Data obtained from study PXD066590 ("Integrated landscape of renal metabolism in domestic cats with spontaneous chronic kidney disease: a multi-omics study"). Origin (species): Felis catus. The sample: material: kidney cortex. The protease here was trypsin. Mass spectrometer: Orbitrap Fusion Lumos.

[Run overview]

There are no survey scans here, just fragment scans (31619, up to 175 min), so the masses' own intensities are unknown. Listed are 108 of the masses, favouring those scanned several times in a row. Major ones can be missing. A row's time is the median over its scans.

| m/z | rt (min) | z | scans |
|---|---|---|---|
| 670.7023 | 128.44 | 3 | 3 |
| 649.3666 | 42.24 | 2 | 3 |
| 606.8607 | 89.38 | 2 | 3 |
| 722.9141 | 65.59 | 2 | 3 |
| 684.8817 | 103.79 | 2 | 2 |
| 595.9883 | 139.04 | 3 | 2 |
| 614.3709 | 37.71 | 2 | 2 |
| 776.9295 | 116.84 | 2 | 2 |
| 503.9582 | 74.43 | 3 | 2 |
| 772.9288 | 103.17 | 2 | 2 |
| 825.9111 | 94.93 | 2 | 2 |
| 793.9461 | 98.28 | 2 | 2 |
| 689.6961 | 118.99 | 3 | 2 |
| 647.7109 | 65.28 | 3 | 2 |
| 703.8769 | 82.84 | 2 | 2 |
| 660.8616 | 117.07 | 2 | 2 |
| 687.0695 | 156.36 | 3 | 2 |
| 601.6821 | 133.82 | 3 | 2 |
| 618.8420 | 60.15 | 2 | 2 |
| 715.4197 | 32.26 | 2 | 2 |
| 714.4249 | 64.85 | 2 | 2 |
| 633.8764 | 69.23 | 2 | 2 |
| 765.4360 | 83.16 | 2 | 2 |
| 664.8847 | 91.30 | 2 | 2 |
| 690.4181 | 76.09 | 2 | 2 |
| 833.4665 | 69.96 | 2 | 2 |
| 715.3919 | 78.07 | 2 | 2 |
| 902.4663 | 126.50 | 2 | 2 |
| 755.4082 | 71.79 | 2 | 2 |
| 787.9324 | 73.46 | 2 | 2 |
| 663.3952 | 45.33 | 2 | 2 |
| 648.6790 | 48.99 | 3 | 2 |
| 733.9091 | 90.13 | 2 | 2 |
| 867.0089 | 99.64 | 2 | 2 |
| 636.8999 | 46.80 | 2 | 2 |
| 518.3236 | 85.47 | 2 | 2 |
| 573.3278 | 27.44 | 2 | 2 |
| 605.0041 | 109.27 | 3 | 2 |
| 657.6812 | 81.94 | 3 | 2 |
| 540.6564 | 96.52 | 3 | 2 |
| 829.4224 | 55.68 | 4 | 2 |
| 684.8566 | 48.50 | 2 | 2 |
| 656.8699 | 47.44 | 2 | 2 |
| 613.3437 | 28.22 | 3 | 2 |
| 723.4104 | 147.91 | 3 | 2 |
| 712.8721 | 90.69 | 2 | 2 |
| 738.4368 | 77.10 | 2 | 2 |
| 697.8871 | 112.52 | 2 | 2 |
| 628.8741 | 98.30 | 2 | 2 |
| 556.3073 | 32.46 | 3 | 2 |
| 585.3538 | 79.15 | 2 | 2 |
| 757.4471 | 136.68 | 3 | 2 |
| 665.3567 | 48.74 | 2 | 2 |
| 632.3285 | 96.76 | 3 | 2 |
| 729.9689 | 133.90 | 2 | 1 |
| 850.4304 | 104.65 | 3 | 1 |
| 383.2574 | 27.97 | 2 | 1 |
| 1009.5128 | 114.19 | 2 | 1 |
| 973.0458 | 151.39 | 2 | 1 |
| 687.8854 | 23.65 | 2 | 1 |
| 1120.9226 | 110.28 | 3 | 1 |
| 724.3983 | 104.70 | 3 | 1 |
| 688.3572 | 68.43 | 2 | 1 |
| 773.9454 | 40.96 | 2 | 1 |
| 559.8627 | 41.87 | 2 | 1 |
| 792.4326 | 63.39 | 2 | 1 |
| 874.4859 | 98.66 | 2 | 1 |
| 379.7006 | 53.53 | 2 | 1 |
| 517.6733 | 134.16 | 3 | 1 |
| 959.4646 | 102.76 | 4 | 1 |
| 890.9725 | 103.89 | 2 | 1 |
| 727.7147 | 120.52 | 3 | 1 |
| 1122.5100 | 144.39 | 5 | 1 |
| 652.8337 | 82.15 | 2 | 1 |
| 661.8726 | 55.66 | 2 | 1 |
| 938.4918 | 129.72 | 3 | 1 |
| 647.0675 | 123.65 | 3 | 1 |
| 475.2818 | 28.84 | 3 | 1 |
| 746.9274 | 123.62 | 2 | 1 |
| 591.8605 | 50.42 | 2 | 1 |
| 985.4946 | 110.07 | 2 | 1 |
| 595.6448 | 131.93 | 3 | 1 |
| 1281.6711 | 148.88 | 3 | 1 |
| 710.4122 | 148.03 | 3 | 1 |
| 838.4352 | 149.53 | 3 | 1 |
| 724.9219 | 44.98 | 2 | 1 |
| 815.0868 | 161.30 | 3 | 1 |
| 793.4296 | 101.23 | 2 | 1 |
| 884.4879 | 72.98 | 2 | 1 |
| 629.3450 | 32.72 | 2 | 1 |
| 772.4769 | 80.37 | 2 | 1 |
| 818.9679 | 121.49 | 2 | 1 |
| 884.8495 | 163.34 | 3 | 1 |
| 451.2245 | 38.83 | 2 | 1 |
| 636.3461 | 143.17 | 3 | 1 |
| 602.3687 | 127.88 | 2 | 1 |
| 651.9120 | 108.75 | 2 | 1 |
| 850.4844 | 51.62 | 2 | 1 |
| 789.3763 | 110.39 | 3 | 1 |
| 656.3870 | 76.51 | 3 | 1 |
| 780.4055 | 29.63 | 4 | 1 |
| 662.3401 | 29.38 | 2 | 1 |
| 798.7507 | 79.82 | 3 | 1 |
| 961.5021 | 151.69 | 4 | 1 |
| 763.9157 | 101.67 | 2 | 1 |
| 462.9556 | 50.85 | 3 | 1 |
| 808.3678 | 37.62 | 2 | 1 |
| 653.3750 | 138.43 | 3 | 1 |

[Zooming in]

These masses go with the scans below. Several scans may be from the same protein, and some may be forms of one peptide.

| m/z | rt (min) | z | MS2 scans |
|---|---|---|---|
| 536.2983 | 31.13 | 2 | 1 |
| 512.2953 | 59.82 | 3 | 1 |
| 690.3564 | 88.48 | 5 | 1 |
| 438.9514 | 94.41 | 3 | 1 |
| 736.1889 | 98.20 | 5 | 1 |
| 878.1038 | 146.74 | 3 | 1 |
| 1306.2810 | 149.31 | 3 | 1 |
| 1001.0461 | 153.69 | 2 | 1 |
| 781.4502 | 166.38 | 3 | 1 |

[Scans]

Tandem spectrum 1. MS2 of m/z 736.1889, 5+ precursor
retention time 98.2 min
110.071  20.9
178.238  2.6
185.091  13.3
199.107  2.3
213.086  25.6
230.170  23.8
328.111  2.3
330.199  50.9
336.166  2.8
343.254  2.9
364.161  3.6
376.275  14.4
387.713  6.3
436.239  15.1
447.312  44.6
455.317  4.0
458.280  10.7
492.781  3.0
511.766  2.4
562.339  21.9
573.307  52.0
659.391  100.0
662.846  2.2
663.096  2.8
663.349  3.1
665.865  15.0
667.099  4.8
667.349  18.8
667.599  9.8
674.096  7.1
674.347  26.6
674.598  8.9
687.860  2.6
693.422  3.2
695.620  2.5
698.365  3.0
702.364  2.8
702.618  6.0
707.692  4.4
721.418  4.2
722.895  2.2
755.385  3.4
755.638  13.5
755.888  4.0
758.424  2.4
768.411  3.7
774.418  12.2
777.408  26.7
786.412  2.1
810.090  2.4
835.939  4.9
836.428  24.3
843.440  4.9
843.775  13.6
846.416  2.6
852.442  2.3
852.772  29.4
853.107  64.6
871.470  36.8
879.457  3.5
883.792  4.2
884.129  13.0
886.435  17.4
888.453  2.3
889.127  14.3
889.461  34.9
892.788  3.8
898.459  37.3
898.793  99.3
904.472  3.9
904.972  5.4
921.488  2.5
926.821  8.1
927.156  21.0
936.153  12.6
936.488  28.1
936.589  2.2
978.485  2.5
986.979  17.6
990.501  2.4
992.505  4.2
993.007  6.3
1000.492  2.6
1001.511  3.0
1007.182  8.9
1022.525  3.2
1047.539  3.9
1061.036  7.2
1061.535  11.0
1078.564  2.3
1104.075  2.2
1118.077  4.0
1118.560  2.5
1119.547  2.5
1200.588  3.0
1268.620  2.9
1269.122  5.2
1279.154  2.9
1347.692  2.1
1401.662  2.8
Putative IDs:
1. [TMT6plex]-IDDPTDSK[TMT6plex]PEDWDK[TMT6plex]PEHIPDPDAK[TMT6plex]	confident
Protein: Calreticulin (CALR, A0ABI8ARZ6)
Fragment ions: y4 at 659.391 | b17(3+)+i at 898.793 | b16(3+)+i at 853.107 | b3 at 573.307 | y4(2+) at 330.199 | y2 at 447.312 | b17(3+) at 898.459 | y6 at 871.470 | b16(3+) at 852.772 | b18(3+)+i at 936.488 | b14(3+) at 777.408 | int(DP) at 213.086 | b11(2+) at 836.428 | intact tag at 230.170 | y3 at 562.339 | immonium H at 110.071 | b13(2+) at 986.979 | b6 at 886.435 | y6(2+) at 436.239 | b8(2+) at 665.865 | y1 at 376.275 | int(DP-28) at 185.091 | b18(3+) at 936.153 | y5 at 774.418 | b2 at 458.280 | y5(2+) at 387.713 | int(K[TMT6plex]PEH) at 721.418 | int(K[TMT6plex]P) at 455.317 | int(PEH) at 364.161 | y7(2+) at 492.781 | b1 at 343.254 | int(PEDWDK[TMT6plex]) at 1000.492 | int(PTDSK[TMT6plex]) at 758.424 | int(DDP) at 328.111 | int(PT) at 199.107

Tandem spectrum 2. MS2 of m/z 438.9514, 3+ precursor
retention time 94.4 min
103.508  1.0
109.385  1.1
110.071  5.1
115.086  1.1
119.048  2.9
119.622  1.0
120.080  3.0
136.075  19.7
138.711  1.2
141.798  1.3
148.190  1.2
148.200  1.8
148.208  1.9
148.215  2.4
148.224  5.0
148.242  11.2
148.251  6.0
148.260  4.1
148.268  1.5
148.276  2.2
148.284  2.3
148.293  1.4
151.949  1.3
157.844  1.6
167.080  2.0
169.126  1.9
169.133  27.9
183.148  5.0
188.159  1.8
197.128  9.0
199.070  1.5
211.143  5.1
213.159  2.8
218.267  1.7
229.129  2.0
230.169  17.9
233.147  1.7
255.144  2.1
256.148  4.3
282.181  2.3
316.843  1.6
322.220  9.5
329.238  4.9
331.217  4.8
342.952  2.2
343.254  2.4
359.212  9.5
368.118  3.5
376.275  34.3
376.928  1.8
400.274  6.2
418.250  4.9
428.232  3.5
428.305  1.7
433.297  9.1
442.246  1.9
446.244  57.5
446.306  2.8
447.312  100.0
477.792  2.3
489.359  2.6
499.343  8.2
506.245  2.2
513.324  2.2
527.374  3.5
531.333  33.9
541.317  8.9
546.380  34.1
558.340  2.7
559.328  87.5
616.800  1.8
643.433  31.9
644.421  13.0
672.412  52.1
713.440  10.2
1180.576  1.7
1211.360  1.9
Putative IDs:
1. [TMT6plex]-VWRPLGK[TMT6plex] picked at isotope +1	fairly confident
Protein: dynamin GTPase (DNM3, A0ABI7WCV6)
Fragment ions: y1 at 376.275 | y3 at 546.380 | y4 at 643.433 | intact tag at 230.169 | y4(2+) at 322.220 | y2 at 433.297 | y5(2+) at 400.274 | b1 at 329.238

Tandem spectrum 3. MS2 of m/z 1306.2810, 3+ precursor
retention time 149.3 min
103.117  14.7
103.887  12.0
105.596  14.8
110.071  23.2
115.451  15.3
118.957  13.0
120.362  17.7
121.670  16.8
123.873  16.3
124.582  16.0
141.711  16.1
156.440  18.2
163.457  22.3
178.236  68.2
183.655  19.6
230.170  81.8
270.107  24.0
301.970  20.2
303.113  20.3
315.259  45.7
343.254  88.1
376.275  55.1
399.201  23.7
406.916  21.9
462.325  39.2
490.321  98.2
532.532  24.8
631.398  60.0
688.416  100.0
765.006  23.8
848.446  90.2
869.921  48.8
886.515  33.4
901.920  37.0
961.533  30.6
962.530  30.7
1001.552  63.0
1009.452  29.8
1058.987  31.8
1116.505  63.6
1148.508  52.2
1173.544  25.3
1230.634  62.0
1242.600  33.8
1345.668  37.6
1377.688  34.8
Putative IDs:
1. [TMT6plex]-LFPEGLDQTDM[Oxidation]HGDSEYNIMFGPDIC[Carbamidomethyl]GPGTK[TMT6plex] picked at isotope +1	leaning
2. [TMT6plex]-LFPEGLDQTDMHGDSEYNIM[Oxidation]FGPDIC[Carbamidomethyl]GPGTK[TMT6plex] picked at isotope +1	doubtful
3. [TMT6plex]-LFPEGLDQTDM[Oxidation]HGDSEYN[Deamidated]IMFGPDIC[Carbamidomethyl]GPGTK[TMT6plex]	doubtful
Protein: Calreticulin (CALR, A0ABI8ARZ6)
Fragment ions, assuming the first: y5 at 688.416 | b2 at 490.321 | y6 at 848.446 | b1 at 343.254 | intact tag at 230.170 | b7 at 1001.552 | y4 at 631.398 | y1 at 376.275 | a1 at 315.259 | a2 at 462.325 | b10 at 1345.668 | y11 at 1377.688 | b6 at 886.515 | y7+i at 962.530 | y7 at 961.533 | b16(2+) at 1009.452 | int(GPD) at 270.107 | immonium H at 110.071

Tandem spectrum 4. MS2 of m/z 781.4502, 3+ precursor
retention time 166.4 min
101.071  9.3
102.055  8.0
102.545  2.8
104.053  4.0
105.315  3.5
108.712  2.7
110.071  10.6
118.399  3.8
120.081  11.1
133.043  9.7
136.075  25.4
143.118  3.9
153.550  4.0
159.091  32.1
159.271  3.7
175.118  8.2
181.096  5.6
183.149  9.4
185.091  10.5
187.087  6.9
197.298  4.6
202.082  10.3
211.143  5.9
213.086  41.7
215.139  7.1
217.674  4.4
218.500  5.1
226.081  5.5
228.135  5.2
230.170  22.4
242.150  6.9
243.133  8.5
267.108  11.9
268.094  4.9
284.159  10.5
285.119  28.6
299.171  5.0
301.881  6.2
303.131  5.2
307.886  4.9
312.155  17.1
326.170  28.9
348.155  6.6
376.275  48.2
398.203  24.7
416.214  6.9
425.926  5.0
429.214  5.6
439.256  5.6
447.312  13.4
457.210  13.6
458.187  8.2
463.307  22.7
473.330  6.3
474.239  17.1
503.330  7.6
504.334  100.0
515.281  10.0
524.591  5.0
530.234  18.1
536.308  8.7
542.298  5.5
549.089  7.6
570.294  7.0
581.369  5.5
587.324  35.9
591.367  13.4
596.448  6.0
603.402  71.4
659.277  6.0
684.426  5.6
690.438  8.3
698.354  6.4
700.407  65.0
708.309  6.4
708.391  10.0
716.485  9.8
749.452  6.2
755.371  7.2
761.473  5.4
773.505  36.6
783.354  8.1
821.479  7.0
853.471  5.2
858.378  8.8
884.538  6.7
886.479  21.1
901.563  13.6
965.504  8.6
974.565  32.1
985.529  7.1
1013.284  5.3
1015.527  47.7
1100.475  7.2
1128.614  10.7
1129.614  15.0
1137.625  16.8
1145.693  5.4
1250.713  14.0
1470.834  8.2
Putative IDs:
1. NSTIVFPLPIDMLQGIVGAK[TMT6plex]	confident
Protein: Band 7 domain-containing protein (STOM, A0ABI7WYG0)
Fragment ions: y3 at 504.334 | y4 at 603.402 | y1 at 376.275 | y6 at 773.505 | int(PID) at 326.170 | b3-18 at 285.119 | b4-18 at 398.203 | intact tag at 230.170 | int(PIDM) at 457.210 | y7 at 901.563 | y2 at 447.312 | immonium F at 120.081 | b2 at 202.082 | b5 at 515.281 | y5 at 716.485 | immonium Q at 101.071 | int(PLPID) at 536.308 | int(PIDML) at 570.294 | b4 at 416.214 | y7-17 at 884.538 | int(PIDMLQ) at 698.354 | int(LPID) at 439.256 | y9 at 1145.693 | int(VGA) at 228.135 | b3 at 303.131 | int(LQG) at 299.171 | immonium M at 104.053

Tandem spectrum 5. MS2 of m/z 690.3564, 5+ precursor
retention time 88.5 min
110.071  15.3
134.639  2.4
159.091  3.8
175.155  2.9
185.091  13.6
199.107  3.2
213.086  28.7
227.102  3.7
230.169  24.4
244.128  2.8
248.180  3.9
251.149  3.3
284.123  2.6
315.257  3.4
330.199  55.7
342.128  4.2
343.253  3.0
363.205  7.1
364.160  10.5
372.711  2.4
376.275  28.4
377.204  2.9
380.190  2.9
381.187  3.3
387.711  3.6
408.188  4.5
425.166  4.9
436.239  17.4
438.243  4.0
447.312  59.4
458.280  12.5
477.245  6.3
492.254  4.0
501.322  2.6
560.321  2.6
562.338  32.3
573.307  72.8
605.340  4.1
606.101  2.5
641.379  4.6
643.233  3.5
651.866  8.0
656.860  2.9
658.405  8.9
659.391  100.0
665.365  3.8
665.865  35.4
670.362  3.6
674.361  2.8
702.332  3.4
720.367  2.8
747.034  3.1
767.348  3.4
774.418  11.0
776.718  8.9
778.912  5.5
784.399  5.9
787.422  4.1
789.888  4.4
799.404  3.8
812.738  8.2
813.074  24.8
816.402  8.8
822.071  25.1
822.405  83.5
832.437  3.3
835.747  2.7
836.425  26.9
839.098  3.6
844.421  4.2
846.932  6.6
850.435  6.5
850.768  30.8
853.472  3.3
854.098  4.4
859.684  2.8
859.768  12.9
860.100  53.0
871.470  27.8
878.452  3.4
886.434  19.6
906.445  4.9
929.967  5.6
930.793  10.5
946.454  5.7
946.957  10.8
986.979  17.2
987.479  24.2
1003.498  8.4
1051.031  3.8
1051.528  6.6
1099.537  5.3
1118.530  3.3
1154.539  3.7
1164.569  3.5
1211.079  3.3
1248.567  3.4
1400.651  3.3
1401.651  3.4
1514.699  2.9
Against scan 1, the neutral mass is about 229.16 Da lighter. The peaks in common include scan 1's y2, y3, y4, y4(2+), y5, y5(2+), y6 and y6(2+). Shifted by that mass, divided by the ion's charge: that scan's b17(3+) to 822.071, b18(3+) to 859.768.
Putative IDs:
1. IDDPTDSK[TMT6plex]PEDWDK[TMT6plex]PEHIPDPDAK[TMT6plex]	fairly confident
Protein: Calreticulin (CALR, A0ABI8ARZ6)
Fragment ions: y4 at 659.391 | y2 at 447.312 | y4(2+) at 330.199 | y3 at 562.338 | y1 at 376.275 | y6 at 871.470 | b17(3+) at 822.071 | intact tag at 230.169 | y6(2+) at 436.239 | immonium H at 110.071 | b18(3+) at 859.768 | y5 at 774.418 | int(PEH) at 364.160 | b14(2+)+i at 1051.528 | int(PEHI) at 477.245 | int(PDPD) at 425.166 | y4-18 at 641.379 | int(PED) at 342.128 | immonium W at 159.091 | b14(2+) at 1051.031 | y5(2+) at 387.711 | int(PEDWD) at 643.233 | int(EHI) at 380.190 | y10(2+) at 674.361 | int(PDA) at 284.123 | int(DSK[TMT6plex]) at 560.321

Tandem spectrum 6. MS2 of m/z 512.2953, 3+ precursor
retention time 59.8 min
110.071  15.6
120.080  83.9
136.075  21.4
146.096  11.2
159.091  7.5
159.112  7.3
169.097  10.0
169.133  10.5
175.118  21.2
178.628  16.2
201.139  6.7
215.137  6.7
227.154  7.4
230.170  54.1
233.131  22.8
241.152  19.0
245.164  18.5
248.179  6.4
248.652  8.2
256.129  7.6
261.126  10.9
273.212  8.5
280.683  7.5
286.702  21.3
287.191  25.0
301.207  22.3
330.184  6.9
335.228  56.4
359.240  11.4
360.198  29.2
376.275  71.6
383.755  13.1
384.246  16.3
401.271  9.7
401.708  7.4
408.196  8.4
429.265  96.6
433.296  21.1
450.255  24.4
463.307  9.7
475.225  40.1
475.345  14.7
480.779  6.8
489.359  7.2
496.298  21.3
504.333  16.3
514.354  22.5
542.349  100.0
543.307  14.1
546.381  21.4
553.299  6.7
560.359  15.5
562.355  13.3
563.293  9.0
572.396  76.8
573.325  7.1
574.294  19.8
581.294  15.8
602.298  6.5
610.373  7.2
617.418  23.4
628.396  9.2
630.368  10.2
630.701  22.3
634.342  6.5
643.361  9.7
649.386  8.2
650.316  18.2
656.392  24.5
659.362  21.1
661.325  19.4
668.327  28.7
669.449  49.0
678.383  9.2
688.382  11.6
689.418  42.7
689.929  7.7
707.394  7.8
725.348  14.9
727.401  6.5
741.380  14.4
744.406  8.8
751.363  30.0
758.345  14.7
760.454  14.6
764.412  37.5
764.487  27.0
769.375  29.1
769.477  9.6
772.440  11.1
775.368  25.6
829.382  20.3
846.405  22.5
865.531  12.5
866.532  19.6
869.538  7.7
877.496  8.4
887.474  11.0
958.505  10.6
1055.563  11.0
Putative IDs:
1. [TMT6plex]-GYMSTPPPVK[TMT6plex]	confident
Protein: Protein FAM210A (FAM210A, A0ABI7WA74)
Fragment ions: y3 at 572.396 | y1 at 376.275 | y4(2+) at 335.228 | intact tag at 230.170 | y4 at 669.449 | b5-18 at 751.363 | b5 at 769.375 | b4 at 668.327 | b1 at 287.191 | b2 at 450.255 | immonium Y at 136.075 | y3(2+) at 286.702 | b4-18 at 650.316 | b3 at 581.294 | y2 at 475.345 | a5 at 741.380 | y5(2+) at 383.755 | a3 at 553.299
Probably co-isolated: [TMT6plex]-AQIFANSVDNAR, charge 3, m/z 512.28; its peaks: y1 at 175.118 | y3 at 360.198 | b2 at 429.265 | y4 at 475.225 | b3 at 542.349 | y5 at 574.294 | y6 at 661.325 | b4 at 689.418 | b5 at 760.454 | y7 at 775.368 | y8 at 846.405

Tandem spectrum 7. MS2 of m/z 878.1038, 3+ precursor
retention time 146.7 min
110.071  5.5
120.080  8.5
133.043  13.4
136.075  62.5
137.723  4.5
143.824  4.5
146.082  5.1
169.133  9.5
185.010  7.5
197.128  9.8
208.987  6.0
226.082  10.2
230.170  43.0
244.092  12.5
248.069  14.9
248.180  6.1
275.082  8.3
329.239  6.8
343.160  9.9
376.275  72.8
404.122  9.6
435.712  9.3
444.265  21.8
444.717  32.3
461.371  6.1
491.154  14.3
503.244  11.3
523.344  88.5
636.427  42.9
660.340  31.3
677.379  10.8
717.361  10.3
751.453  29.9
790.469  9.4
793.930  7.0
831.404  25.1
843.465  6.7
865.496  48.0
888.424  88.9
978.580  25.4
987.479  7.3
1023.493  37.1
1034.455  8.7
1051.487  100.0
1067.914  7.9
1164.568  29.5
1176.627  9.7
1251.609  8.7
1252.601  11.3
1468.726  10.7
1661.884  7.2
Putative IDs:
1. [TMT6plex]-VDTDGNGYISC[Carbamidomethyl]NELNDLFK[TMT6plex]	confident
Protein: Lymphocyte cytosolic protein 1 (LCP1, A0ABI7ZKA3)
Fragment ions: b8 at 1051.487 | b7 at 888.424 | y2 at 523.344 | y1 at 376.275 | immonium Y at 136.075 | y5 at 865.496 | intact tag at 230.170 | y3 at 636.427 | a8 at 1023.493 | b4 at 660.340 | y4 at 751.453 | b9 at 1164.568 | y6 at 978.580 | b6 at 831.404 | b2 at 444.265 | int(SC[Carbamidomethyl]) at 248.069 | int(SC[Carbamidomethyl]NE) at 491.154 | immonium C(cam) at 133.043 | int(NE) at 244.092 | y10 at 1468.726 | b5 at 717.361 | int(NE-18) at 226.082 | int(LND) at 343.160 | int(C[Carbamidomethyl]NE) at 404.122 | b8-17 at 1034.455 | b10 at 1251.609 | immonium F at 120.080 | int(C[Carbamidomethyl]N) at 275.082 | b1 at 329.239

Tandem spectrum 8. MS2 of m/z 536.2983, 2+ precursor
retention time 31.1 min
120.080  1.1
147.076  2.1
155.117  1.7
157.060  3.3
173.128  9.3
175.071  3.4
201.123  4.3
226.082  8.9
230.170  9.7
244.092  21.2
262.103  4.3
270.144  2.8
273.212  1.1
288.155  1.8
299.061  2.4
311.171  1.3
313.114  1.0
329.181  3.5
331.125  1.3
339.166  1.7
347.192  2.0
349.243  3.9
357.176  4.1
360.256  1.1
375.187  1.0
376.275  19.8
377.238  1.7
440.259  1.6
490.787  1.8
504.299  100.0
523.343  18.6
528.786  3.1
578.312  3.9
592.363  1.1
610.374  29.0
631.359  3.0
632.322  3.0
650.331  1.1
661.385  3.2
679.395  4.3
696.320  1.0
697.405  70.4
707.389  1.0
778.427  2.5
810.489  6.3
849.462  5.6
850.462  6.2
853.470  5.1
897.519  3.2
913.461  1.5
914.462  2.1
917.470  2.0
Putative IDs:
1. SSSISSFK[TMT6plex]	confident
Protein: Lymphocyte cytosolic protein 1 (LCP1, A0ABI7ZKA3)
Fragment ions: y4 at 697.405 | y3 at 610.374 | b3-18 at 244.092 | y1 at 376.275 | y2 at 523.343 | intact tag at 230.170 | int(SI-28) at 173.128 | y5 at 810.489 | y4-18 at 679.395 | b3 at 262.103 | int(SI) at 201.123 | b4-18 at 357.176 | b2 at 175.071 | b2-18 at 157.060 | y6 at 897.519 | int(SSI-18) at 270.144 | a2 at 147.076 | a4 at 347.192 | int(SSI) at 288.155 | y6-18(2+) at 440.259 | y3-18 at 592.363 | immonium F at 120.080 | b4 at 375.187 | b7 at 696.320

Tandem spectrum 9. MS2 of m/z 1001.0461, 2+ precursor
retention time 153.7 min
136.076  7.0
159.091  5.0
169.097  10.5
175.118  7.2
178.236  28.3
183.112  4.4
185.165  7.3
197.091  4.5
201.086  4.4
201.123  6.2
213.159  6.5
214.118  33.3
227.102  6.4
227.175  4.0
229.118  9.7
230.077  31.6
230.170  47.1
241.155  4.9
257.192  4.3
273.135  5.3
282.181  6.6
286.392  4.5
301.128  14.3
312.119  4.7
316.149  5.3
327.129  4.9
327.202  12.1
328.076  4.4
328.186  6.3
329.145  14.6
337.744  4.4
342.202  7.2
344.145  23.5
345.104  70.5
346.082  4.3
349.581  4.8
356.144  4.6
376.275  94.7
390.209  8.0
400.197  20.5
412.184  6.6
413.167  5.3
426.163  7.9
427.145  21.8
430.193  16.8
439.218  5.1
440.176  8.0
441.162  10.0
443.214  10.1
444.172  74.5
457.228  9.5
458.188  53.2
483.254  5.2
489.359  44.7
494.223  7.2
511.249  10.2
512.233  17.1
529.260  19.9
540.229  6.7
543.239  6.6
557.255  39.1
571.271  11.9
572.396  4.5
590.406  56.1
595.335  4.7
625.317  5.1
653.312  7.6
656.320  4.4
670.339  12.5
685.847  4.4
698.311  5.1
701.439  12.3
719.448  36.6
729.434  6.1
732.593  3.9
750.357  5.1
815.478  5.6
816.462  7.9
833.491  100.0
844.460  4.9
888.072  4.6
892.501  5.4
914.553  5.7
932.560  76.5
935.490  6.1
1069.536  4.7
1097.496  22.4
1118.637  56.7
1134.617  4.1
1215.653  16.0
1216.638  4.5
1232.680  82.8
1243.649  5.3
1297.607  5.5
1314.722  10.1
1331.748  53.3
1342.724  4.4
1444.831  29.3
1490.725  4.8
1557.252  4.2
Putative IDs:
1. VNDDIIVNWVNETLK[TMT6plex]	confident
Protein: Lymphocyte cytosolic protein 1 (LCP1, A0ABI7ZKA3)
Fragment ions: y5 at 833.491 | y1 at 376.275 | y8 at 1232.680 | y6 at 932.560 | b4 at 444.172 | int(NDD) at 345.104 | y7 at 1118.637 | y3 at 590.406 | y9 at 1331.748 | int(NDDI) at 458.188 | intact tag at 230.170 | y2 at 489.359 | b5 at 557.255 | y4 at 719.448 | b2 at 214.118 | int(ND) at 230.077 | y10 at 1444.831 | int(DDI) at 344.145 | b4-17 at 427.145 | int(VNW) at 400.197 | a5 at 529.260 | y8-17 at 1215.653 | b3 at 329.145 | int(NW) at 301.128 | b6 at 670.339 | y4-18 at 701.439 | int(IVN) at 327.202 | y9-17 at 1314.722 | int(DI) at 229.118 | int(DDII) at 457.228 | y5-17 at 816.462 | b4-18 at 426.163 | b6-17 at 653.312 | int(IV-28) at 185.165 | int(DII) at 342.202 | b5-17 at 540.229 | int(IV) at 213.159 | int(DI-28) at 201.123 | y6-18 at 914.553 | y5-18 at 815.478 | int(NW-28) at 273.135 | immonium W at 159.091 | b9 at 1069.536 | b3-17 at 312.119 | y3-18 at 572.396 | b2-17 at 197.091 | int(II) at 227.175

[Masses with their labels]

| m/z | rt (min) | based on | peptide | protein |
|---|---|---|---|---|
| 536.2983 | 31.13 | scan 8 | SSSISSFK[TMT6plex] | LCP1 |
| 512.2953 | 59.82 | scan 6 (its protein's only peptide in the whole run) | [TMT6plex]-GYMSTPPPVK[TMT6plex] | FAM210A (rests on one peptide) |
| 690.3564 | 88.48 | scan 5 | IDDPTDSK[TMT6plex]PEDWDK[TMT6plex]PEHIPDPDAK[TMT6plex] | CALR |
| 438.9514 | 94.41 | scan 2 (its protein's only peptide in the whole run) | [TMT6plex]-VWRPLGK[TMT6plex] picked at isotope +1 | DNM3 (rests on one peptide) |
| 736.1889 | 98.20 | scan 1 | [TMT6plex]-IDDPTDSK[TMT6plex]PEDWDK[TMT6plex]PEHIPDPDAK[TMT6plex] | CALR |
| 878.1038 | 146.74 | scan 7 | [TMT6plex]-VDTDGNGYISC[Carbamidomethyl]NELNDLFK[TMT6plex] | LCP1 |
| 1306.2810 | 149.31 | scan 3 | [TMT6plex]-LFPEGLDQTDM[Oxidation]HGDSEYNIMFGPDIC[Carbamidomethyl]GPGTK[TMT6plex] picked at isotope +1 (modification uncertain) | CALR |
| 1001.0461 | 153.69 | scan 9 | VNDDIIVNWVNETLK[TMT6plex] | LCP1 |
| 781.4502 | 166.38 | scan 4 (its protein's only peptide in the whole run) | NSTIVFPLPIDMLQGIVGAK[TMT6plex] | STOM (rests on one peptide) |

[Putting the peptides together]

- Scans 1, 3 and 5: 2 peptides of Calreticulin (CALR, A0ABI8ARZ6). These scans cover residues 112-142 and 225-248 of its 417 residues.
- Scans 7, 8 and 9: 3 peptides of Lymphocyte cytosolic protein 1 (LCP1, A0ABI7ZKA3). These scans cover residues 145-163, 640-654 and 659-666 of its 751 residues.